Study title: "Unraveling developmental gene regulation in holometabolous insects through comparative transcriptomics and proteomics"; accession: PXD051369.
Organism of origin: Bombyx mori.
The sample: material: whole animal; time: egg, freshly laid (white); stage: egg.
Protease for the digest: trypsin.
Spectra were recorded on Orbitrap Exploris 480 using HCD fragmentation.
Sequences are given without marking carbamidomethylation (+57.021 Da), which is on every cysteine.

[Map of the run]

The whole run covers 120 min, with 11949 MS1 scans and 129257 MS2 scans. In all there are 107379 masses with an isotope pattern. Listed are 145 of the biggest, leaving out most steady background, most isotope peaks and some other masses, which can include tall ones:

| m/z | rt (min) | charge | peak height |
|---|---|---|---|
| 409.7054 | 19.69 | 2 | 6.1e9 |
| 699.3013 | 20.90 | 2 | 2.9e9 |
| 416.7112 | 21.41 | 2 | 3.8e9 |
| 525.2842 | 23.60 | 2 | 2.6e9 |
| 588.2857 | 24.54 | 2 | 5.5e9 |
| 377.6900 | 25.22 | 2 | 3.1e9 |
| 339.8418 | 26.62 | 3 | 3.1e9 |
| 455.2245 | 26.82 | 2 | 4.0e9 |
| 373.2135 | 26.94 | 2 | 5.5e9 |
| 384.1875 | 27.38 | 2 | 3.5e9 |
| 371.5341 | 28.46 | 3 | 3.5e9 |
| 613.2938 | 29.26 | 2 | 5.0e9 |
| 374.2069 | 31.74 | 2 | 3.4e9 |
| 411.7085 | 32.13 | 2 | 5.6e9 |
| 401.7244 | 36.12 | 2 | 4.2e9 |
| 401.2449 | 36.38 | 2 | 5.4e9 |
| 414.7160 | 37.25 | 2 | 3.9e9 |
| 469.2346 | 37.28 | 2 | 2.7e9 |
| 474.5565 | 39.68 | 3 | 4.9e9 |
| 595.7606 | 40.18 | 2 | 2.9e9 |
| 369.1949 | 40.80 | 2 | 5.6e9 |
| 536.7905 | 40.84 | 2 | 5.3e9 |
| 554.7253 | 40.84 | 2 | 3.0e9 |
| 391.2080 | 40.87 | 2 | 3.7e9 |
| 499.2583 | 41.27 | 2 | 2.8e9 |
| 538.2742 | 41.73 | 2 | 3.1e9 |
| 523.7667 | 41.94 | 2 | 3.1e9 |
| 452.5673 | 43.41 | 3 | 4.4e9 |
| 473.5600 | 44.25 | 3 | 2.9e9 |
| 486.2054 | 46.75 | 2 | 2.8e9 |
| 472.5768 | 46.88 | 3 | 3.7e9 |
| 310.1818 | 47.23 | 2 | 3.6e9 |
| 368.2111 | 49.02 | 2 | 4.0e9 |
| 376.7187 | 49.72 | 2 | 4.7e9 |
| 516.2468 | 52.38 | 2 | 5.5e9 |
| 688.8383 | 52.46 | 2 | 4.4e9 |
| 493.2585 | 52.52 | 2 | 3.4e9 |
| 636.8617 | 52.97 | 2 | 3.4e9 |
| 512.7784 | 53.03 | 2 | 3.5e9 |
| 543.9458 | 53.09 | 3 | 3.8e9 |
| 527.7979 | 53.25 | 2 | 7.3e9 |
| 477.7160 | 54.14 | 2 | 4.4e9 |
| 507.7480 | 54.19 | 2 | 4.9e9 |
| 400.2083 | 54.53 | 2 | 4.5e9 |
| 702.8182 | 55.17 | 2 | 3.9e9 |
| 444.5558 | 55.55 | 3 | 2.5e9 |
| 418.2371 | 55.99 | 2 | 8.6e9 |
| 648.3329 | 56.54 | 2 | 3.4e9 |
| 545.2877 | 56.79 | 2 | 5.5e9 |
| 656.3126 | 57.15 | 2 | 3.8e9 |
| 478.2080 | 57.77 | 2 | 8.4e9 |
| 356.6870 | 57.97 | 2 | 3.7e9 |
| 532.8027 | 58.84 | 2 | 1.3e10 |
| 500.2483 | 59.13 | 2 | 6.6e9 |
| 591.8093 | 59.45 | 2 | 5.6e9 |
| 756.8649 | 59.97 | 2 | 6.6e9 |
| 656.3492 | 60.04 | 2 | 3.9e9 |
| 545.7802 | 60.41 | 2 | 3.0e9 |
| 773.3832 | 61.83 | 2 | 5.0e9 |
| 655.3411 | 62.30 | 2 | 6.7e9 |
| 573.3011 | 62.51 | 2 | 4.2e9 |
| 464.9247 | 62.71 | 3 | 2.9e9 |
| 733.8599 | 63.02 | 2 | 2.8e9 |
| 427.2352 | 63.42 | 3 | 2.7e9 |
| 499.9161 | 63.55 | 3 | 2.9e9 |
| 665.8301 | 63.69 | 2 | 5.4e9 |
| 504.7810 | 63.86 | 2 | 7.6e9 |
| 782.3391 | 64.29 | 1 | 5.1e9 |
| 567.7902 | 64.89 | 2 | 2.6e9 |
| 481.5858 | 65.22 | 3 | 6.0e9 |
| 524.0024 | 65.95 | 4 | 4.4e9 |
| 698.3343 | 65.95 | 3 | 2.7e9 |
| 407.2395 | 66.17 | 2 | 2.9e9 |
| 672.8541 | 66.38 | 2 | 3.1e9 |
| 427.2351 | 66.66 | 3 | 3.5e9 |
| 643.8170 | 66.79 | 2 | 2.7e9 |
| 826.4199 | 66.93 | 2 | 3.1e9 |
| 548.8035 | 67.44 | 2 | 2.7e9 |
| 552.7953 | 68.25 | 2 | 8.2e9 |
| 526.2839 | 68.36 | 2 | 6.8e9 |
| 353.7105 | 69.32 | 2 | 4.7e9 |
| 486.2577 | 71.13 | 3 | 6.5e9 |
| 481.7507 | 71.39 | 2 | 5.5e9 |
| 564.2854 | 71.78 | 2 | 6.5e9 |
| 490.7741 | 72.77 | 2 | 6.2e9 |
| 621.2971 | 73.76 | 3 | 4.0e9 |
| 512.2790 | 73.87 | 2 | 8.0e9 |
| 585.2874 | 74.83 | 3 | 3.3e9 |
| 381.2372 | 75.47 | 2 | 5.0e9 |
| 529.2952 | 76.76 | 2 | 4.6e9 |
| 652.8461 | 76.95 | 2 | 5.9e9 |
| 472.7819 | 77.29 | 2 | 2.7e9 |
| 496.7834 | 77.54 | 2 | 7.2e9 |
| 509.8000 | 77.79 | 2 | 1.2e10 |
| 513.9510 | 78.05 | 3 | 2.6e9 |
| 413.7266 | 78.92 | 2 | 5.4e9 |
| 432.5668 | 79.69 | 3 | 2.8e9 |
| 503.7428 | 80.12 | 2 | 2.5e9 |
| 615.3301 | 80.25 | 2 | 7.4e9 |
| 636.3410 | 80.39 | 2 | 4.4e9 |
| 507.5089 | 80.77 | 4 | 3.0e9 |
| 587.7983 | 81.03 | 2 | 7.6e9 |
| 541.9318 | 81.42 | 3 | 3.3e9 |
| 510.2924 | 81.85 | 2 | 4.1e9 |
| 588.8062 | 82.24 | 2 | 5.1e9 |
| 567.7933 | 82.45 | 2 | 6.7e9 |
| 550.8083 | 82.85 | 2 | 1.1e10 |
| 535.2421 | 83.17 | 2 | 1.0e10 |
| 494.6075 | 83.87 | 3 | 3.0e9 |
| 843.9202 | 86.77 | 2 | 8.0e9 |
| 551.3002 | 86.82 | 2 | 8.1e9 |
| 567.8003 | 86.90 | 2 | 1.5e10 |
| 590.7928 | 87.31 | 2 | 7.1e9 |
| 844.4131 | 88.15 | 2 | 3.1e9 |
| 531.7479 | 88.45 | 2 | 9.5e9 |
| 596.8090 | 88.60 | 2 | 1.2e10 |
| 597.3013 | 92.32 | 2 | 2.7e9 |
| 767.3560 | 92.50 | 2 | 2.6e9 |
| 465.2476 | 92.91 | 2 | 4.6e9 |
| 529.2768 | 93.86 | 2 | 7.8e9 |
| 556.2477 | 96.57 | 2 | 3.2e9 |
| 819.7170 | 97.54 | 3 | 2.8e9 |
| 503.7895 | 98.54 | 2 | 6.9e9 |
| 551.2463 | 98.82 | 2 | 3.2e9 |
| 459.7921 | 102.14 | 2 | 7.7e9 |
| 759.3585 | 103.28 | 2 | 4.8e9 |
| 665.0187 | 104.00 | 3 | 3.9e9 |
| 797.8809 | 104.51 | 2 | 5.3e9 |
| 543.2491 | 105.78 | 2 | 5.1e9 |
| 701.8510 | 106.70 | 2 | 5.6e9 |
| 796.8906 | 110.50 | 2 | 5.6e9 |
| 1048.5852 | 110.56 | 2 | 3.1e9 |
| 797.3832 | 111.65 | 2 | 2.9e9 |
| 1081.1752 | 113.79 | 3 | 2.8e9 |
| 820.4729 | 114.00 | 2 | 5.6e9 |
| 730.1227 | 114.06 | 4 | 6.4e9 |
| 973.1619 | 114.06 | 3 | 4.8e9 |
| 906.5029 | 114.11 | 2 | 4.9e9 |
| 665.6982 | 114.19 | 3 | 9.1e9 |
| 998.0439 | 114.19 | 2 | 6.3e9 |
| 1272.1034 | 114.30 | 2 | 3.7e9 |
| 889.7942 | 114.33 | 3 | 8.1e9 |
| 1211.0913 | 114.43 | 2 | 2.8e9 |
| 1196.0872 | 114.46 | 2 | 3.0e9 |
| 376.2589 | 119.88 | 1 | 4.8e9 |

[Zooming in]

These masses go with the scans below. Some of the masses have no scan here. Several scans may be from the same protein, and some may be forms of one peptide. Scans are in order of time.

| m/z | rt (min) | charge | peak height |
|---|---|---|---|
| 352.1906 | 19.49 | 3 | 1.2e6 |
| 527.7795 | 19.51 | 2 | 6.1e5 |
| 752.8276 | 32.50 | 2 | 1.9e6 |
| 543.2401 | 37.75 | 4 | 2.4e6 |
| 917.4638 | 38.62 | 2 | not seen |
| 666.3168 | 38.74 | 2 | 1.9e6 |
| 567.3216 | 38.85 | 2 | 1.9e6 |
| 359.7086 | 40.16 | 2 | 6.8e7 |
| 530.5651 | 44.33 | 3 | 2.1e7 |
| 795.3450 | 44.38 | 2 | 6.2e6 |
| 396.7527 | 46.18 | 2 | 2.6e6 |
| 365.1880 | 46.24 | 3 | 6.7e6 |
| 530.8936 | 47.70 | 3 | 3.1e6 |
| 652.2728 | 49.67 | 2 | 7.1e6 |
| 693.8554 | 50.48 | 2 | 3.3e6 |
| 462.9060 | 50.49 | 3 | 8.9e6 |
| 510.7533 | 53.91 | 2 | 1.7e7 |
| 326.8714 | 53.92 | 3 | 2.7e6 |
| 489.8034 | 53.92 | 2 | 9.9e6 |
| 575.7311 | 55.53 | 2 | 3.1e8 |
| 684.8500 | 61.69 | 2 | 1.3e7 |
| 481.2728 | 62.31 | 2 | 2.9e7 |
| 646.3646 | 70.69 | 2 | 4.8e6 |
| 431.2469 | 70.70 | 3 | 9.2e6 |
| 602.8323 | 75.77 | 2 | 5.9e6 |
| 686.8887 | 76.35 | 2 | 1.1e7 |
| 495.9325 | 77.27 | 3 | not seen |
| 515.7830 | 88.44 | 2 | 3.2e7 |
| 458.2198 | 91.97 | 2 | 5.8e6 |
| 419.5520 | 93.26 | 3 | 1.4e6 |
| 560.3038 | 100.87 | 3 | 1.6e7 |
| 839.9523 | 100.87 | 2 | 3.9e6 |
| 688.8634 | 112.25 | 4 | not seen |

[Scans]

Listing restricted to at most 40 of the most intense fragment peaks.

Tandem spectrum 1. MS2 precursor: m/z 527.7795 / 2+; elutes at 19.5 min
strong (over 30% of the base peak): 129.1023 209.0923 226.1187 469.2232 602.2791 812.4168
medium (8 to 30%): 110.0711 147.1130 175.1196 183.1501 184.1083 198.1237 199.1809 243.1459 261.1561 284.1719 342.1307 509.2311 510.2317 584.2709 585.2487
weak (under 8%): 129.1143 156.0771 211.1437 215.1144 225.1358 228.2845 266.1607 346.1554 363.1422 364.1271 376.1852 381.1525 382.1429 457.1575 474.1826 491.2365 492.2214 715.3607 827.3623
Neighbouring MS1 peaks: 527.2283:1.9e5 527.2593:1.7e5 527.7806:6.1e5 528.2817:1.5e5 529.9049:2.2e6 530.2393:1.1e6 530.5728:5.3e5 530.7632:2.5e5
Peak assignments: y1+ 147.11, y2+ 261.16, y3+ 376.19, y5+ 602.28, y6+ 715.36, y7+ 812.42, b2+ 243.15, y1-H2O+ 129.10, y5-H2O+ 584.27, y5-NH3+ 585.25, b2-H2O+ 225.14, b2-NH3+ 226.12, int. PED 342.13
Interpretation: NKPIPEDNK
Certainty: near certain
Source protein: Histone H1 (692942, Q2F5R0)

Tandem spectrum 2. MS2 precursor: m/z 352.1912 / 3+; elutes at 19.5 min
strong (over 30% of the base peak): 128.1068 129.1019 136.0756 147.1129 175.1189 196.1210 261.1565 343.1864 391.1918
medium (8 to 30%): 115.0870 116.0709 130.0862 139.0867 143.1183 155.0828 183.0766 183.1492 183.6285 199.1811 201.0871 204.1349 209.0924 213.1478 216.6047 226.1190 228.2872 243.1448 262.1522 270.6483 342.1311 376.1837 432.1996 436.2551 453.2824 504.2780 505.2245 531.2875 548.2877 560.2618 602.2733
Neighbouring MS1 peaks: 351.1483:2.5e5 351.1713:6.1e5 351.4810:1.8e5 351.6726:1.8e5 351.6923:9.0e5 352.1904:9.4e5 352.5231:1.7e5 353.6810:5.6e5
The same neutral mass as scan 1, in a different charge state and at about the same time. Shared peaks include that scan's b2+, y1+, y2+, y3+ and y5+.
Peak assignments: y1+ 147.11, y2+ 261.16, y3+ 376.18, y4+ 505.22, y5+ 602.27, b2+ 243.14, b4+ 453.28, y1-H2O+ 129.10, y1-NH3+ 130.09, b2-NH3+ 226.12, b4-NH3+ 436.26, int. PED 342.13
Interpretation: NKPIPEDNK
Certainty: very likely
Source protein: Histone H1 (692942, Q2F5R0)

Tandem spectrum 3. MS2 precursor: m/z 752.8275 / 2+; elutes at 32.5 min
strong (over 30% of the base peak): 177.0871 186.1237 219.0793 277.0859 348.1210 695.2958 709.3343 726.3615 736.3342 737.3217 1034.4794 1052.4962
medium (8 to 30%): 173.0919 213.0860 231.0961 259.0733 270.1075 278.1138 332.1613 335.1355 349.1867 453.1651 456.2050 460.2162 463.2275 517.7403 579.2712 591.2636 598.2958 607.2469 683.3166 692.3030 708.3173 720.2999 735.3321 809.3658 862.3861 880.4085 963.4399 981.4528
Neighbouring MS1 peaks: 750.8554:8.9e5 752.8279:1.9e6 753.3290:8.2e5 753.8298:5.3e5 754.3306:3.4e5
Peak assignments: y2+ 177.09, y4+ 453.17, b2+ 186.12, b3+ 349.19, b5+ 579.27, b6+ 708.32, b7+ 809.37, b8+ 880.41, b9+ 981.45, b10+ 1052.50, b3-NH3+ 332.16, b8-H2O+ 862.39, b9-H2O+ 963.44, b10-H2O+ 1034.48, b10-H2O++ 517.74, b11-H2O++ 591.26, int. TA 173.09, int. TE-H2O 213.09, int. AM[+15.9949] 219.08, int. TE 231.10, int. M[+15.9949]E-H2O 259.07, int. M[+15.9949]E 277.09, int. AM[+15.9949]E 348.12
Interpretation: GKYTEETATAM[+15.9949]EAS
Certainty: near certain
Source protein: Ribosomal protein L26 (RpL26, Q5UAR3)

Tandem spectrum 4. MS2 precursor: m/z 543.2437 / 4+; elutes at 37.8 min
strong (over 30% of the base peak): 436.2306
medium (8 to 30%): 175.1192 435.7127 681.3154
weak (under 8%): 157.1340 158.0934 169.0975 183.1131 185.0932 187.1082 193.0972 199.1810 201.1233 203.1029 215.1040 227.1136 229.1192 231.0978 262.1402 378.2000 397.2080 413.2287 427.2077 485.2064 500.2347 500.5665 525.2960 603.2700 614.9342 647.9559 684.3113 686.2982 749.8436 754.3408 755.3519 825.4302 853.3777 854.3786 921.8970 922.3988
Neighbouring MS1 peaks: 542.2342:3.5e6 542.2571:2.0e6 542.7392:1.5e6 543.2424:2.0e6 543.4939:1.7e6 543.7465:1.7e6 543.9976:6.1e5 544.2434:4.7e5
Peak assignments: y1+ 175.12, y3+ 413.23, y6++ 378.20, y7++ 435.71, y10++ 603.27, y12++ 681.32, y13++ 749.84, y13+++ 500.23, y16++ 921.90, y16+++ 614.93, y17+++ 647.96, y18+++ 686.30, b2+ 229.12, y1-NH3+ 158.09, y7-NH3++ 427.21, a2+ 201.12, y13+++ isotope 500.57, y16++ isotope 922.40
Interpretation: IDVDNDHGVYGDDRADTHR
Certainty: near certain
Source protein: 30K protein 9 (692452, H9J4M5)

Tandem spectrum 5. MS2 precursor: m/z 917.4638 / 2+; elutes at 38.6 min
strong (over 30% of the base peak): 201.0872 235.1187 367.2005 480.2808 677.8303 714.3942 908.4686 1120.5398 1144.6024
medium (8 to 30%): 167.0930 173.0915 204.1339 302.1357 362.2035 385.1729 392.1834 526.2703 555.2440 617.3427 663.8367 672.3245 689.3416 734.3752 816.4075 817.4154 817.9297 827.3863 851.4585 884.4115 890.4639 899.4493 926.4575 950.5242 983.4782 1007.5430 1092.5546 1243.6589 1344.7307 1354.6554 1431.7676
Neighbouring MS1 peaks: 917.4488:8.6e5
Peak assignments: none
Interpretation: unassigned

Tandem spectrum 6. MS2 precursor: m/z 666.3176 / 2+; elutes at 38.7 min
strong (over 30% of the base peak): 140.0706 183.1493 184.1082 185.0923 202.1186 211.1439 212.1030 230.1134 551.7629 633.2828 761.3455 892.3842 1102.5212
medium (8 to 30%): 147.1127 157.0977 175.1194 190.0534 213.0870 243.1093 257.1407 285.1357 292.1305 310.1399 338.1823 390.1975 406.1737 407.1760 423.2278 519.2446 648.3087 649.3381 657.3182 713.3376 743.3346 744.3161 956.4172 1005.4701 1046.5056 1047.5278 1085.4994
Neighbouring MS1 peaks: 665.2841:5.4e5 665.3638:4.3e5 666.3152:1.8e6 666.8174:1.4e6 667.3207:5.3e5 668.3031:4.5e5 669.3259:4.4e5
Peak assignments: y1+ 147.11, y3+ 390.20, y4+ 519.24, y5+ 633.28, y6+ 761.35, y7+ 892.38, y8+ 1005.47, y9+ 1102.52, y9++ 551.76, b2+ 230.11, y6-H2O+ 743.33, y6-NH3+ 744.32, y9-NH3+ 1085.50, b2-H2O+ 212.10, b2-NH3+ 213.09, b3-NH3+ 310.14, b4-NH3+ 423.23, a2+ 202.12, p-H2O++ 657.32, int. PL-CO 183.15, int. PL 211.14, int. QN 243.11
Interpretation: QTPLMQNENEK
Certainty: near certain
Source protein: Histone H1 (692942, Q2F5R0)

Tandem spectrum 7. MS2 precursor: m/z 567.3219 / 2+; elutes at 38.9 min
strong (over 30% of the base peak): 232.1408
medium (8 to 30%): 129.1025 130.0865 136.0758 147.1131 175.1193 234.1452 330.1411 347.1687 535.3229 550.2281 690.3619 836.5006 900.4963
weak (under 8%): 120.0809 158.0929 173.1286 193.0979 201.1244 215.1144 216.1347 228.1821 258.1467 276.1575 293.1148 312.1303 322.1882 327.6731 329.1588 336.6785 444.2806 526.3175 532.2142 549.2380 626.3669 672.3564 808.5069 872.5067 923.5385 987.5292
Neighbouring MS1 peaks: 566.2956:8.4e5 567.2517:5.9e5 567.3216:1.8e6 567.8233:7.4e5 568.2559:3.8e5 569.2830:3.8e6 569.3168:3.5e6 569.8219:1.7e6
Peak assignments: y1+ 147.11, y2+ 234.15, y4+ 444.28, b6+ 690.36, b8+ 900.50, b9+ 987.53, y1-H2O+ 129.10, y1-NH3+ 130.09, y2-H2O+ 216.13, b6-CH4SO+ 626.37, b6-H2O+ 672.36, b6-H2O++ 336.68, b8-CH4SO+ 836.50, a2+ 228.18, a8+ 872.51, p-CH4SO++ 535.32
Interpretation: RVLM[+15.9949]SSPLSK
Certainty: very likely
Source protein: Ribosomal protein L26 (RpL26, Q5UAR3)

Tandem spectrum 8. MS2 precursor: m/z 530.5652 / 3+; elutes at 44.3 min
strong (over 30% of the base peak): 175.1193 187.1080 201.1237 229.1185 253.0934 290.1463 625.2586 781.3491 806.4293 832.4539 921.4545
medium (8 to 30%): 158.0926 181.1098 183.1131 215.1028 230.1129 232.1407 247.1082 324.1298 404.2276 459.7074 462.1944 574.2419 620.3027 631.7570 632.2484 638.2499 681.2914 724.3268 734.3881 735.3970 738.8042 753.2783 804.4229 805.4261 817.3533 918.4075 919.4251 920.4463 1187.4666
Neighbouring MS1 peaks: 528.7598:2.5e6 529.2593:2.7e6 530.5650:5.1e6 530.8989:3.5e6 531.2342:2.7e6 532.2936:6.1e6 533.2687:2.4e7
Relative to scan 4, the neutral mass is about 580.27 Da lighter. Recurring here: scan 4's b2+ and y1+. Shifted by that mass, divided by the ion's charge: scan 4's y13++ to 459.71 (y8++ here), y16++ to 631.76 (y11++ here).
Peak assignments: y1+ 175.12, y2+ 290.15, y4+ 462.19, y5+ 625.26, y6+ 724.33, y7+ 781.35, y8+ 918.41, y8++ 459.71, y10++ 574.24, y11++ 631.76, y12++ 681.29, y13++ 738.80, b2+ 229.12, y1-NH3+ 158.09, a2+ 201.12, int. DV-CO 187.11, int. DV 215.10, int. DH 253.09
Interpretation: IDVDNDHGVYGDDR
Certainty: near certain
Source protein: 30K protein 9 (692452, H9J4M5)

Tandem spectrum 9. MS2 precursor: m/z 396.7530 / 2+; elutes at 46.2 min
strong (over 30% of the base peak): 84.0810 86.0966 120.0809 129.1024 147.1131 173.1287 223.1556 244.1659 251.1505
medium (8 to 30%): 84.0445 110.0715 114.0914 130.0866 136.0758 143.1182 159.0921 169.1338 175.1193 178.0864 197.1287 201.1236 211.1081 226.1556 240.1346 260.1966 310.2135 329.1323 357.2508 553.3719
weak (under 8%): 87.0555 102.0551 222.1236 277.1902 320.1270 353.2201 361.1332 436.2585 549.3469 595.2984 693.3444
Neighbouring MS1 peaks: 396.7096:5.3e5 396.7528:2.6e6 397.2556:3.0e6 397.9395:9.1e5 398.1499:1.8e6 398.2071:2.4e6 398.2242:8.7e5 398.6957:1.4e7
Peak assignments: y1+ 147.11, y2+ 244.17, y3+ 357.25, y5+ 553.37, y5++ 277.19, b2+ 240.13, b4+ 436.26, y1-H2O+ 129.10, y1-NH3+ 130.09, y2-H2O+ 226.16, b2-H2O+ 222.12, a1+ 84.04, int. PVL 310.21, K-NH3 immonium 84.08, L/I immonium 86.10
Interpretation: [-17.0265]-QKPVLPK
Certainty: near certain
Source protein: Histone H1 (692942, Q2F5R0)

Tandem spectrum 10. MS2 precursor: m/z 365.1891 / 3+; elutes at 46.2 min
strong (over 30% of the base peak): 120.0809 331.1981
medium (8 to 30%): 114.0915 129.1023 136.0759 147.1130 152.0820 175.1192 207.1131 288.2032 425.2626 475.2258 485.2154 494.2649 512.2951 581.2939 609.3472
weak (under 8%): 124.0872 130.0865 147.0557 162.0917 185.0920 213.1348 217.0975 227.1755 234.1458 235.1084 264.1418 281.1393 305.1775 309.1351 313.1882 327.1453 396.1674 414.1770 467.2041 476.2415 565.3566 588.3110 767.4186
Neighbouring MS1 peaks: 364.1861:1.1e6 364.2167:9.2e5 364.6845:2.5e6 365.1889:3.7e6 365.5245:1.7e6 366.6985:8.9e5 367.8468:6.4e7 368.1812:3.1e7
Peak assignments: y1+ 175.12, y2+ 288.20, y3+ 425.26, y3++ 213.13, y4+ 512.30, y5+ 609.35, y5++ 305.18, y7+ 767.42, b2+ 327.15, b3+ 414.18, b4+ 485.22, b2-H2O+ 309.14, b3-H2O+ 396.17, b4-H2O+ 467.20, a1+ 152.08, int. PS 185.09, int. FS-CO 207.11, int. FS-H2O 217.10, int. FS 235.11, F immonium 120.08
Interpretation: [+42.0106]-HFSAPSHIR
Certainty: very likely
Source protein: Ribosomal protein L26 (RpL26, Q5UAR3)

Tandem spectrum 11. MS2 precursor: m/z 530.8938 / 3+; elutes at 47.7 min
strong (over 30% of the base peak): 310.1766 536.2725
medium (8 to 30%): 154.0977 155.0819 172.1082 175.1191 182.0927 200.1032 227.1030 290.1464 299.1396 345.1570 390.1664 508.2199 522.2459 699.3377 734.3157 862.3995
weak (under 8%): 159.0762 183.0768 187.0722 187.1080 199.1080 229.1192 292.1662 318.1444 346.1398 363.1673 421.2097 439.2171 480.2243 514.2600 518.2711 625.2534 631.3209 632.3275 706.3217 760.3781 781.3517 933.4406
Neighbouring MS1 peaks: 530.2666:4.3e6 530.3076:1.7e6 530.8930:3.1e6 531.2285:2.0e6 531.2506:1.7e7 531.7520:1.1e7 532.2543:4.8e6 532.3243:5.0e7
Relative to scan 8, this peptide measures about 0.99 Da heavier. Recurring here: scan 8's b2+, y1+, y2+, y5+ and y7+.
Peak assignments: y1+ 175.12, y2+ 290.15, y5+ 625.25, y7+ 781.35, b2+ 229.12, y6-H2O+ 706.32, y9-H2O++ 508.22, b3-H2O+ 310.18
Interpretation: IDVDN[+0.9840]DHGVYGDDR
Certainty: likely
Source protein: 30K protein 9 (692452, H9J4M5), if the peptide is right

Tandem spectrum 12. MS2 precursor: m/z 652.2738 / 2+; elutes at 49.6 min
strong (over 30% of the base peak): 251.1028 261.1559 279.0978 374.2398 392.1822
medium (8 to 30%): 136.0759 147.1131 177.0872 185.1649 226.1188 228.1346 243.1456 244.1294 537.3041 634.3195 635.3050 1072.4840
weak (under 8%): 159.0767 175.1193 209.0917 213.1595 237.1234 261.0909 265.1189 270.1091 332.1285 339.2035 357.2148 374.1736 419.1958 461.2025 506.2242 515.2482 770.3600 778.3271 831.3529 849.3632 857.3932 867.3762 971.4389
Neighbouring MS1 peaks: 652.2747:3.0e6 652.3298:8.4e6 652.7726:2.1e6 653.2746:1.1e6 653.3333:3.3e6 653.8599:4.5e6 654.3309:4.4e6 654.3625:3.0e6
Peak assignments: y2+ 177.09, b2+ 265.12, b8+ 867.38, y2-H2O+ 159.08, b7-H2O+ 778.33, b8-H2O+ 849.36, a2+ 237.12, Y immonium 136.08
Interpretation: YTEETATAMEAS
Certainty: very likely
Source protein: Ribosomal protein L26 (RpL26, Q5UAR3)

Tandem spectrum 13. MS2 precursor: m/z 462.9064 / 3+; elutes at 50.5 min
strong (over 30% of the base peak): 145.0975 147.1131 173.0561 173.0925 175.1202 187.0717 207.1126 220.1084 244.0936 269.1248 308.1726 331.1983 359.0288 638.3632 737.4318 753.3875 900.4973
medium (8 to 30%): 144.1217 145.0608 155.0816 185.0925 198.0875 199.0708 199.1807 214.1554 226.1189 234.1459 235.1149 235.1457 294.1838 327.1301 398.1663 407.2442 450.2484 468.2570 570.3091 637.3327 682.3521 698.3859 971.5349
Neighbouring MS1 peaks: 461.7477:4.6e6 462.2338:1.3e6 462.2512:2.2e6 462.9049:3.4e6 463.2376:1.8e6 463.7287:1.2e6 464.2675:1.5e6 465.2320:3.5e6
Peak assignments: y1+ 147.11, y2+ 234.15, y3+ 331.20, y4+ 468.26, y6+ 638.36, y7+ 737.43, y8+ 900.50, y9+ 971.53, b2+ 187.07, b3+ 244.09, y4-H2O+ 450.25, y4-NH3++ 226.12, b5-H2O+ 398.17, int. N[+0.9840]G-CO 145.06, int. AT-CO 145.10, int. AT-H2O 155.08, int. N[+0.9840]G 173.06, int. AT 173.09, int. PS 185.09, int. GIH 308.17, int. VGIH 407.24
Interpretation: AN[+0.9840]GATAYVGIHPSK
Certainty: near certain
Source protein: Ribosomal protein L26 (RpL26, Q5UAR3)

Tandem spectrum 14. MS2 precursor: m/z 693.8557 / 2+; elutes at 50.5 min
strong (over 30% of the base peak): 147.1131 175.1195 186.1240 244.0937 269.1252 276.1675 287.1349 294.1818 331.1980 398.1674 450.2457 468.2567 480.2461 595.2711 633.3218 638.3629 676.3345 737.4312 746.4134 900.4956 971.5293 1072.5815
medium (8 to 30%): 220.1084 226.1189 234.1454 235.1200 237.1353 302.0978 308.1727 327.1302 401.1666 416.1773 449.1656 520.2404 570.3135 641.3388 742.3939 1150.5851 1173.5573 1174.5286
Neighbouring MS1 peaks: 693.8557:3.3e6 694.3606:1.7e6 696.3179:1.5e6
Same neutral mass as scan 13, in a different charge state and at about the same time. Recurring here: that scan's y1+, y2+, y3+, y4+, y6+, y7+, y8+ and y9+.
Peak assignments: y1+ 147.11, y2+ 234.15, y3+ 331.20, y4+ 468.26, y6+ 638.36, y7+ 737.43, y8+ 900.50, y9+ 971.53, y10+ 1072.58, b3+ 244.09, b5+ 416.18, y4-H2O+ 450.25, b5-H2O+ 398.17, int. HP 235.12, int. GIH 308.17
Interpretation: AN[+0.9840]GATAYVGIHPSK
Certainty: near certain
Source protein: Ribosomal protein L26 (RpL26, Q5UAR3)

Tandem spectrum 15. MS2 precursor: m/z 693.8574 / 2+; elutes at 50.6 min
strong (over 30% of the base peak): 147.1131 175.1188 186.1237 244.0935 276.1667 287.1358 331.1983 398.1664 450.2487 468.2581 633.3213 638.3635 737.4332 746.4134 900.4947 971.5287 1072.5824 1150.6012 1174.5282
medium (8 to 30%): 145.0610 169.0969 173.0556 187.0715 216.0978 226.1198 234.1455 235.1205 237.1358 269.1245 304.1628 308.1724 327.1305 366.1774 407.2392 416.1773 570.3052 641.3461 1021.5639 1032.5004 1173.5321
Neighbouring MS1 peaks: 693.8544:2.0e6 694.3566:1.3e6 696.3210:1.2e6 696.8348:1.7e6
Same neutral mass as scan 13, at another charge and at about the same time. Recurring here: that scan's y1+, y2+, y3+, y4+, y6+, y7+, y8+ and y9+.
Peak assignments: y1+ 147.11, y2+ 234.15, y3+ 331.20, y4+ 468.26, y6+ 638.36, y7+ 737.43, y8+ 900.49, y9+ 971.53, y10+ 1072.58, b2+ 187.07, b3+ 244.09, b5+ 416.18, y4-H2O+ 450.25, b5-H2O+ 398.17, a3+ 216.10, int. N[+0.9840]G-CO 145.06, int. N[+0.9840]G 173.06, int. HP 235.12, int. GIH 308.17, int. VGIH 407.24
Interpretation: AN[+0.9840]GATAYVGIHPSK
Certainty: near certain
Source protein: Ribosomal protein L26 (RpL26, Q5UAR3)

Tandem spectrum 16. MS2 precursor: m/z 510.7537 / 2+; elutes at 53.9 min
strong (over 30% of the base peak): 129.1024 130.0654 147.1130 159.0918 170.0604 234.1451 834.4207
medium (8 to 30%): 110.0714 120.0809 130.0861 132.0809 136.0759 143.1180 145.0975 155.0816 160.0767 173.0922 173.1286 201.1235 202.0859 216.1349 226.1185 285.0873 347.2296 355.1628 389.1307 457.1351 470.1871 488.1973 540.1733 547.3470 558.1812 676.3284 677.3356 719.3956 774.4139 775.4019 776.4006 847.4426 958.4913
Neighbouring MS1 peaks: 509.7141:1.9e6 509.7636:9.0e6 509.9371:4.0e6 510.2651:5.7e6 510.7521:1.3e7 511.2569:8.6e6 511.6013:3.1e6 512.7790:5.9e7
Peak assignments: y1+ 147.11, y2+ 234.15, y3+ 347.23, y5+ 547.35, y7+ 719.40, y8+ 834.42, y1-H2O+ 129.10, y1-NH3+ 130.09, y2-H2O+ 216.13, int. DGDT 389.13, W immonium 159.09
Interpretation: WDGDTVISK
Certainty: near certain
Source protein: Uncharacterized protein (101738996, A0A8R2ALQ8)

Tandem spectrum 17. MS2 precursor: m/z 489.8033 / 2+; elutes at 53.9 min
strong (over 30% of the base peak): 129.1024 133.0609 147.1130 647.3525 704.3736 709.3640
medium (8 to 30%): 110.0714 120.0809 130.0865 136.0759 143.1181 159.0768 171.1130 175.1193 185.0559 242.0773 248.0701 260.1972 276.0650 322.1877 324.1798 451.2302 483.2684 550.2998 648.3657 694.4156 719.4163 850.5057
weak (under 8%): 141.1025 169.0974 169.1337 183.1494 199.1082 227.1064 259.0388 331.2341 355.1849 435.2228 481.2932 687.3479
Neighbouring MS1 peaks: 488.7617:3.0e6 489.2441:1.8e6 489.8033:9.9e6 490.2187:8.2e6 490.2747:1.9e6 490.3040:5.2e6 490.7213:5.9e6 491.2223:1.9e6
Peak assignments: y1+ 147.11, y2+ 260.20, y3+ 331.23, y6+ 694.42, y8+ 850.51, b6+ 648.37, b7+ 719.42, y1-H2O+ 129.10, y1-NH3+ 130.09, b2-NH3+ 169.10, p-NH3++ 481.29, int. SLYA 435.22, Y immonium 136.08
Interpretation: KGVSLYAIK
Certainty: near certain
Source protein: Histone H1 (692942, Q2F5R0)

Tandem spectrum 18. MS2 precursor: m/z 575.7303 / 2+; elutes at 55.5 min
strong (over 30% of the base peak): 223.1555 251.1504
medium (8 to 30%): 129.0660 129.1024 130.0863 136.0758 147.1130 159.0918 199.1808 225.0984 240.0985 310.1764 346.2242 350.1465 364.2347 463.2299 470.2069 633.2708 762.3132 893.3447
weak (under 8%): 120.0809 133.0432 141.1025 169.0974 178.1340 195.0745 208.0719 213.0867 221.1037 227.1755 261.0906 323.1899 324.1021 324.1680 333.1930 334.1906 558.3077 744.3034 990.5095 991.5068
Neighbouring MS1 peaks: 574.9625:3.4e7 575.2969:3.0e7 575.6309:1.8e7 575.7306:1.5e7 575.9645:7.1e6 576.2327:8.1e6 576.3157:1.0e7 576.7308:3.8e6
Peak assignments: none
Interpretation: no peptide assigned

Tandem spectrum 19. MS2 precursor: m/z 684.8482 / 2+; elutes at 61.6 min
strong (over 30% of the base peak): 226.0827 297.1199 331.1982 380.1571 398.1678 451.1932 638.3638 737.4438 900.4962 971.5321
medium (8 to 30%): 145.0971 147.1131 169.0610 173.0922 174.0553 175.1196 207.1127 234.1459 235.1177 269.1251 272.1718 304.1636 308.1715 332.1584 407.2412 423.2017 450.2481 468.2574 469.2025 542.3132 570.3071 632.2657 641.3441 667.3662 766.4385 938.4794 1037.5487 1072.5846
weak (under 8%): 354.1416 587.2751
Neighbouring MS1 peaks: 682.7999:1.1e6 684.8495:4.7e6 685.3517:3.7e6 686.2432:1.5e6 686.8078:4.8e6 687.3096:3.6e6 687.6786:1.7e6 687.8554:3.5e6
Against scan 14, this peptide measures about 18.01 Da lighter. Recurring here: that scan's y1+, y2+, y3+, y4+, y6+, y8+, y9+ and y10+. Shifted by that mass: scan 14's b3+ to 226.08, b5+ to 398.17.
Peak assignments: y1+ 147.11, y2+ 234.15, y3+ 331.20, y4+ 468.26, y6+ 638.36, y8+ 900.50, y9+ 971.53, y10+ 1072.58, b2+ 169.06, b3+ 226.08, b4+ 297.12, b5+ 398.17, b6+ 469.20, b7+ 632.27, y4-H2O+ 450.25, b5-H2O+ 380.16, b6-H2O+ 451.19, a4+ 269.13, int. AT-CO 145.10, int. AT 173.09, int. HP 235.12, int. GIH 308.17, int. VGIH 407.24
Interpretation: AN[-17.0265]GATAYVGIHPSK
Certainty: likely
Source protein: Ribosomal protein L26 (RpL26, Q5UAR3), if the peptide is right

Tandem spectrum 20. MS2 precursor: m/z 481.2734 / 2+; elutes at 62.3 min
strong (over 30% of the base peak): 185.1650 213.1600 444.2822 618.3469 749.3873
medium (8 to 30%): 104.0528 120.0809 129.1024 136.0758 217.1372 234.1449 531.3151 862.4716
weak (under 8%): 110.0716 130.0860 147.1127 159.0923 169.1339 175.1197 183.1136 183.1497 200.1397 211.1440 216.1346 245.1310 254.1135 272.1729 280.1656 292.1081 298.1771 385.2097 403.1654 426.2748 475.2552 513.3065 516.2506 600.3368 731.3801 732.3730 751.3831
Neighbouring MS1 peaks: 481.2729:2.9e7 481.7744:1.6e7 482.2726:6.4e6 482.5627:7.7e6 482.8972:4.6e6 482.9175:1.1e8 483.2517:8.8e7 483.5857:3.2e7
Compared with scan 7, the neutral mass is about 172.10 Da lighter. The peaks in common include scan 7's y1+, y2+ and y4+.
Peak assignments: y1+ 147.11, y2+ 234.14, y4+ 444.28, y5+ 531.32, y6+ 618.35, y7+ 749.39, y8+ 862.47, b2+ 213.16, y1-H2O+ 129.10, y1-NH3+ 130.09, y2-H2O+ 216.13, y4-H2O+ 426.27, y5-H2O+ 513.31, y6-H2O+ 600.34, y7-H2O+ 731.38, a2+ 185.17, int. PL-CO 183.15, int. PL 211.14, int. LM-CO 217.14, int. LM 245.13, int. SPL-H2O 280.17, int. SPL 298.18, int. SSPL 385.21, int. MSSP 403.17, M immonium 104.05
Interpretation: VLMSSPLSK
Certainty: near certain
Source protein: Ribosomal protein L26 (RpL26, Q5UAR3)

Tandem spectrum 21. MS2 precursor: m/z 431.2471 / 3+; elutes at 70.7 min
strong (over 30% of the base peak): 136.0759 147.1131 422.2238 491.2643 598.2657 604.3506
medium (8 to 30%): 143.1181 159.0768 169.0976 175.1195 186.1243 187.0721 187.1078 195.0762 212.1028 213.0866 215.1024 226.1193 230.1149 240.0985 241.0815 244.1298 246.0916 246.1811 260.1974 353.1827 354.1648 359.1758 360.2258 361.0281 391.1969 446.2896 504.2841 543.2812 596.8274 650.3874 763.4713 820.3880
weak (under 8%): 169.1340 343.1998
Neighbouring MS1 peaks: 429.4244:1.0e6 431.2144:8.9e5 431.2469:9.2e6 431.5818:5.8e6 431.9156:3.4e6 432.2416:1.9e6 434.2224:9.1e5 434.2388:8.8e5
Peak assignments: y1+ 147.11, y2+ 260.20, y5+ 650.39, y6+ 763.47, y7++ 446.29, y10++ 596.83, b2+ 215.10, a2+ 187.11, int. INY 391.20, int. INYL 504.28, Y immonium 136.08
Interpretation: VDADKINYLIK
Certainty: near certain
Source protein: Histone H1 (692942, Q2F5R0)

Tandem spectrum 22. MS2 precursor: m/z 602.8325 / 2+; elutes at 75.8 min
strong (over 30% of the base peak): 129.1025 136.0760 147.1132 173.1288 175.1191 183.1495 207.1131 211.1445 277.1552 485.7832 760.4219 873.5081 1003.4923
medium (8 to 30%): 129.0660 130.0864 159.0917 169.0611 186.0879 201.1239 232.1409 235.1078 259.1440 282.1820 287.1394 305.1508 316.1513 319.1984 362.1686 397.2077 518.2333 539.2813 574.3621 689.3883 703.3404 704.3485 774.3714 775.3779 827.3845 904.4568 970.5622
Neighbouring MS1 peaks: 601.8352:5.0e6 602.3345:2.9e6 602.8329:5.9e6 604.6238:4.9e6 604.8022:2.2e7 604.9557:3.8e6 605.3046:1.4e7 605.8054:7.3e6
Peak assignments: y1+ 147.11, y3+ 319.20, y6+ 574.36, y7+ 689.39, y8+ 760.42, y9+ 873.51, y10+ 970.56, y10++ 485.78, b2+ 235.11, y1-H2O+ 129.10, y1-NH3+ 130.09, y2-NH3+ 201.12, a2+ 207.11, int. PL-CO 183.15, int. PL 211.14, int. PLA 282.18, int. PLAD 397.21, int. PLADAA 539.28, Y immonium 136.08
Interpretation: AYPLADAALTAK
Certainty: near certain
Source protein: Ribosomal protein L7Ae (692972, Q2F5L8)

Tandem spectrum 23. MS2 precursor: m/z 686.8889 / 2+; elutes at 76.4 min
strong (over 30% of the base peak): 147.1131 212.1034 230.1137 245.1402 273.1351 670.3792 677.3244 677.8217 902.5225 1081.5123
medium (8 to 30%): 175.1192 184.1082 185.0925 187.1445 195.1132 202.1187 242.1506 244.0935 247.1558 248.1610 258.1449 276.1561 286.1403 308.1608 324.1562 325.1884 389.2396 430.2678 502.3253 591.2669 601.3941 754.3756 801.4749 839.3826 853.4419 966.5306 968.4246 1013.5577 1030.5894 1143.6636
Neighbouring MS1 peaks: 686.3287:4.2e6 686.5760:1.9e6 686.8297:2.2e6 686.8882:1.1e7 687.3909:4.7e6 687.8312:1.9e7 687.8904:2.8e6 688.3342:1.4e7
Peak assignments: y1+ 147.11, y2+ 276.16, y3+ 389.24, y4+ 502.33, y5+ 601.39, y7+ 801.47, y8+ 902.52, y9+ 1030.59, y10+ 1143.66, b2+ 230.11, y2-H2O+ 258.14, y9-NH3+ 1013.56, b2-H2O+ 212.10, b3-H2O+ 325.19, b7-H2O+ 754.38, b8-H2O+ 853.44, b9-H2O+ 966.53, a2+ 202.12, int. IQ 242.15
Interpretation: QTIQTAEVLIEK
Certainty: near certain
Source protein: Histone H1 (692942, Q2F5R0)

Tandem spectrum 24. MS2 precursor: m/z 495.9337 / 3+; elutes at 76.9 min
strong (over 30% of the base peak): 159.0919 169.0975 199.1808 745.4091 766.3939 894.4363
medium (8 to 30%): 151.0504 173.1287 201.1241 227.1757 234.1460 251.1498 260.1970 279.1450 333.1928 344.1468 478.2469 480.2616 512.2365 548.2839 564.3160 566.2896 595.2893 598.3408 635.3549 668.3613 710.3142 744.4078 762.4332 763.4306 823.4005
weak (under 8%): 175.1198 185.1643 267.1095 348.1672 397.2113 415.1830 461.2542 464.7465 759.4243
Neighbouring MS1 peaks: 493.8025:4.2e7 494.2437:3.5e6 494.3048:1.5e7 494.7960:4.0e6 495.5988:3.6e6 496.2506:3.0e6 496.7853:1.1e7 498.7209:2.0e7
Peak assignments: y2+ 260.20, y7+ 759.42
Interpretation: TKDMIHEALGELK via the M+1 peak
Certainty: toss-up
Source protein: Histone H1 (692942, Q2F5R0), if the peptide is right

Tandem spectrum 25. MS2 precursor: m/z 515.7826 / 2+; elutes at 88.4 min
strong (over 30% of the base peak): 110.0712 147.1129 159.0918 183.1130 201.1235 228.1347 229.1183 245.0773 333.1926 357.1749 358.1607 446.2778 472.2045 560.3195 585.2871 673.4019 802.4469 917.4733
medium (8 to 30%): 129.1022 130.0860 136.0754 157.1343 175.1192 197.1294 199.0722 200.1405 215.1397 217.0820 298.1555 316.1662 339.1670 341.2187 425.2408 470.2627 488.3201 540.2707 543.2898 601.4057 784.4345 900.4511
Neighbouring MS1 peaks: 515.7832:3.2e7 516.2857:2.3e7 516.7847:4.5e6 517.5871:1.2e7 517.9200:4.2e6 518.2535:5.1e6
Peak assignments: y1+ 147.11, y2+ 333.19, y3+ 446.28, y4+ 560.32, y5+ 673.40, y6+ 802.45, y7+ 917.47, b2+ 229.12, b3+ 358.16, b5+ 585.29, y1-H2O+ 129.10, y1-NH3+ 130.09, y2-NH3+ 316.17, y4-NH3+ 543.29, y6-H2O+ 784.43, y7-NH3+ 900.45, a2+ 201.12, int. LN-CO 200.14, int. DE-CO 217.08, int. LN 228.13, int. DE 245.08, int. ELN-H2O 339.17, int. LNL 341.22, int. ELN 357.17, int. ELNL 470.26, int. DELN 472.20, W immonium 159.09
Interpretation: LDELNLWK
Certainty: near certain
Source protein: Uncharacterized protein (101738996, A0A8R2ALQ8)

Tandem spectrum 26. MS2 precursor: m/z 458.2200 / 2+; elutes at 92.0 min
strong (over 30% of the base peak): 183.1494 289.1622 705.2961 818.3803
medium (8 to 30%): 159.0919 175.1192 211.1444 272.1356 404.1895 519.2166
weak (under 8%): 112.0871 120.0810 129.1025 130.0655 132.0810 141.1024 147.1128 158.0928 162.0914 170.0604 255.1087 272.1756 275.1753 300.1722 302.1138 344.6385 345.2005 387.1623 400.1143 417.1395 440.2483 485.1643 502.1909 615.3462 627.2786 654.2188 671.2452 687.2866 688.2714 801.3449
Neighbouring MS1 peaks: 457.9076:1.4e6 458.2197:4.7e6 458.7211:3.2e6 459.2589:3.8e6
Peak assignments: y1+ 175.12, y2+ 289.16, y3+ 404.19, y4+ 519.22, y5+ 705.30, y6+ 818.38, b2+ 211.14, b5+ 627.28, y1-NH3+ 158.09, y2-NH3+ 272.14, y3-NH3+ 387.16, y4-NH3+ 502.19, y5-H2O+ 687.29, y5-NH3+ 688.27, y5-NH3++ 344.64, a2+ 183.15, int. LW-CO 272.18, int. LW 300.17, int. WD 302.11, int. WDD 417.14, R-NH3 immonium 112.09, W immonium 159.09
Interpretation: PLWDDNR
Certainty: near certain
Source protein: 30K protein 9 (692452, H9J4M5)

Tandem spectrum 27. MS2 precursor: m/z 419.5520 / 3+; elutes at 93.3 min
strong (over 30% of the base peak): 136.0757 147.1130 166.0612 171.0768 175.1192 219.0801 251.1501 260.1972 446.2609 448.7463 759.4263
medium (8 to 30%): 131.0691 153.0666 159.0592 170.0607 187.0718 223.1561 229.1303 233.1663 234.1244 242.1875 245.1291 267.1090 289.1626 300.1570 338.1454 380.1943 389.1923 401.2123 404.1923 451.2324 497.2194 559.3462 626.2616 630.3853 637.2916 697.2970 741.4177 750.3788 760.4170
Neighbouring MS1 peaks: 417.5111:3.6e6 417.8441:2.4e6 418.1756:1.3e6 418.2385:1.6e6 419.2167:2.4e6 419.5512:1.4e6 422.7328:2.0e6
Peak assignments: y1+ 147.11, y2+ 260.20, y4+ 446.26, y5+ 559.35, y6+ 630.39, y7+ 759.43, y8++ 448.75, b4+ 497.22, b5+ 626.26, b6+ 697.30, y2-H2O+ 242.19, y7-H2O+ 741.42, a2+ 219.08, int. GE 187.07, int. IH-CO 223.16, int. IH 251.15, int. HE 267.11, int. LGE 300.16, int. HEA 338.15, int. IHE 380.19, int. IHEA 451.23
Interpretation: DMIHEALGELK via the M+1 peak
Certainty: near certain
Source protein: Histone H1 (692942, Q2F5R0)

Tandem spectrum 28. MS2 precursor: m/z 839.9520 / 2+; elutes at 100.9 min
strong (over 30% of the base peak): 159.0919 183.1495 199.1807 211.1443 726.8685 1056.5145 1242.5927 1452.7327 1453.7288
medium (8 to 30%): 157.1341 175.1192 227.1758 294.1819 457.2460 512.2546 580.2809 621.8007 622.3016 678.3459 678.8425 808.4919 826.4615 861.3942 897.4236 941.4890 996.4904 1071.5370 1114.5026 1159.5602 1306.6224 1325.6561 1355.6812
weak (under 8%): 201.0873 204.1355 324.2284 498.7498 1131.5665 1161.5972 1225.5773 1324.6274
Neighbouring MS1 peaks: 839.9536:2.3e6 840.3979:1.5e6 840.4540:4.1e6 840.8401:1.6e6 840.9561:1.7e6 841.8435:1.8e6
Peak assignments: y2+ 294.18, y3+ 457.25, y6+ 826.46, y7+ 941.49, y8+ 1056.51, y9+ 1242.59, y9++ 621.80, y10+ 1355.68, y10++ 678.35, y11+ 1452.73, y11++ 726.87, b2+ 227.18, b3+ 324.23, y9-NH3+ 1225.58, a2+ 199.18, int. IP-CO 183.15, int. IP 211.14, int. PLWD 512.25, W immonium 159.09, y9++ isotope 622.30, y10++ isotope 678.84, y11+ isotope 1453.73
Interpretation: LIPLWDDNRVYFK
Certainty: near certain
Source protein: 30K protein 9 (692452, H9J4M5)

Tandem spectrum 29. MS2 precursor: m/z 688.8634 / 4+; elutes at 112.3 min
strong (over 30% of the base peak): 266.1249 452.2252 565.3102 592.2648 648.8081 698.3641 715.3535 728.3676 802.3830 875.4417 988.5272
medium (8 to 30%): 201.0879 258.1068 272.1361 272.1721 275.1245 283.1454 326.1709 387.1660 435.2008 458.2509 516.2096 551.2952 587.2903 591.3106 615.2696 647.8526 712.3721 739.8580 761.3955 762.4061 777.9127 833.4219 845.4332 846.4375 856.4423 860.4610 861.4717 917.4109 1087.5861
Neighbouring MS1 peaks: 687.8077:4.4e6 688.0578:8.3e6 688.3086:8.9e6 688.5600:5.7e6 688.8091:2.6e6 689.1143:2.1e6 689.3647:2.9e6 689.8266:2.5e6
Peak assignments: y3+ 452.23, y4+ 565.31, y5+ 728.37, y6+ 875.44, y7+ 988.53, y8+ 1087.59, b2+ 266.12, b4+ 615.27, b6+ 856.44, b9++ 591.31, b10++ 647.85, b11++ 712.37, b13++ 833.42, y2-NH3+ 272.14, y3-NH3+ 435.20, int. PVE 326.17
Interpretation: HQWYLKPVELENQVLFYIYNR
Certainty: near certain
Source protein: 30K protein 9 (692452, H9J4M5)
Probable co-eluting peptide: AEVYSHVHMELISVDQDSGAEWPR [z=4] - b2+ 201.09, y2+ 272.17, y3+ 458.25, y4+ 587.29, y6+ 715.35, y7+ 802.38, y8+ 917.41

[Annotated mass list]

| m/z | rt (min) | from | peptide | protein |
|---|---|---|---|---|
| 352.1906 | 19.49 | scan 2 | NKPIPEDNK | Histone H1 (Q2F5R0) |
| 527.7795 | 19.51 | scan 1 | NKPIPEDNK | Histone H1 (Q2F5R0) |
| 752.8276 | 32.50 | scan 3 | GKYTEETATAM[+15.9949]EAS | RpL26 |
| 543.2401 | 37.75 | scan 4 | IDVDNDHGVYGDDRADTHR | 30K protein 9 (H9J4M5) |
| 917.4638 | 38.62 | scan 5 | unknown | - |
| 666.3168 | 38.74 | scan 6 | QTPLMQNENEK | Histone H1 (Q2F5R0) |
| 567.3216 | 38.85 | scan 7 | RVLM[+15.9949]SSPLSK | RpL26 |
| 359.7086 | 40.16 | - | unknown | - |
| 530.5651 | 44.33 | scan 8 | IDVDNDHGVYGDDR | 30K protein 9 (H9J4M5) |
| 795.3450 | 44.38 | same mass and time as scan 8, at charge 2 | IDVDNDHGVYGDDR | 30K protein 9 (H9J4M5) |
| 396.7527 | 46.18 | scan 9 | [-17.0265]-QKPVLPK | Histone H1 (Q2F5R0) |
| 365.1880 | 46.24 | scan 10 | [+42.0106]-HFSAPSHIR | RpL26 |
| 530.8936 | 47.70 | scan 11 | IDVDN[+0.9840]DHGVYGDDR (uncertain) | 30K protein 9 (H9J4M5), if the peptide is right |
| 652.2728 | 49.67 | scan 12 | YTEETATAMEAS | RpL26 |
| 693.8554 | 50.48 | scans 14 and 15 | AN[+0.9840]GATAYVGIHPSK | RpL26 |
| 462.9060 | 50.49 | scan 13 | AN[+0.9840]GATAYVGIHPSK | RpL26 |
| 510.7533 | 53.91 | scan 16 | WDGDTVISK | Uncharacterized protein (A0A8R2ALQ8) |
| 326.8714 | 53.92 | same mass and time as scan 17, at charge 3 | KGVSLYAIK | Histone H1 (Q2F5R0) |
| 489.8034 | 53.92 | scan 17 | KGVSLYAIK | Histone H1 (Q2F5R0) |
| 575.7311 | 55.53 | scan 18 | unknown | - |
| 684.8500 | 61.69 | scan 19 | AN[-17.0265]GATAYVGIHPSK (uncertain) | RpL26, if the peptide is right |
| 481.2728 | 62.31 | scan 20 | VLMSSPLSK | RpL26 |
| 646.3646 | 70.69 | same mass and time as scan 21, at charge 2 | VDADKINYLIK | Histone H1 (Q2F5R0) |
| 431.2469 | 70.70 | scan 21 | VDADKINYLIK | Histone H1 (Q2F5R0) |
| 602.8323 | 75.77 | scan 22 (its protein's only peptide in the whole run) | AYPLADAALTAK | Ribosomal protein L7Ae (Q2F5L8) (rests on one peptide) |
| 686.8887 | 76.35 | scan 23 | QTIQTAEVLIEK | Histone H1 (Q2F5R0) |
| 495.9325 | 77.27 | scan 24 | TKDMIHEALGELK via the M+1 peak (only a guess) | Histone H1 (Q2F5R0), if the peptide is right |
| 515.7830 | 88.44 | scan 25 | LDELNLWK | Uncharacterized protein (A0A8R2ALQ8) |
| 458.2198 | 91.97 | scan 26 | PLWDDNR | 30K protein 9 (H9J4M5) |
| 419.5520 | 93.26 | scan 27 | DMIHEALGELK via the M+1 peak | Histone H1 (Q2F5R0) |
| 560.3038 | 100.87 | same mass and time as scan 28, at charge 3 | LIPLWDDNRVYFK | 30K protein 9 (H9J4M5) |
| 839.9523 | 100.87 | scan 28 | LIPLWDDNRVYFK | 30K protein 9 (H9J4M5) |
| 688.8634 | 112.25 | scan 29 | HQWYLKPVELENQVLFYIYNR | 30K protein 9 (H9J4M5) |

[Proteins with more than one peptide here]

- Scans 1, 2, 6, 9, 17, 21, 23 and 27: 7 peptides of Histone H1 (692942, Q2F5R0). These scans cover residues 24-35, 40-50, 53-61, 70-80, 115-125 and 143-158 of its 240 residues. Scan 24 may belong here too.
- Scans 3, 7, 10, 12, 13, 14, 15 and 20: 6 peptides of Ribosomal protein L26 (RpL26, Q5UAR3). These scans cover residues 18-36, 90-103 and 135-148 of its 148 residues. Scan 19 may belong here too.
- Scans 4, 8, 26, 28 and 29: 5 peptides of 30K protein 9 (692452, H9J4M5). These scans cover residues 157-169 and 185-224 of its 266 residues. Scan 11 may belong here too.
- Scans 16 and 25: 2 peptides of Uncharacterized protein (101738996, A0A8R2ALQ8). These scans cover residues 132-148 of its 219 residues.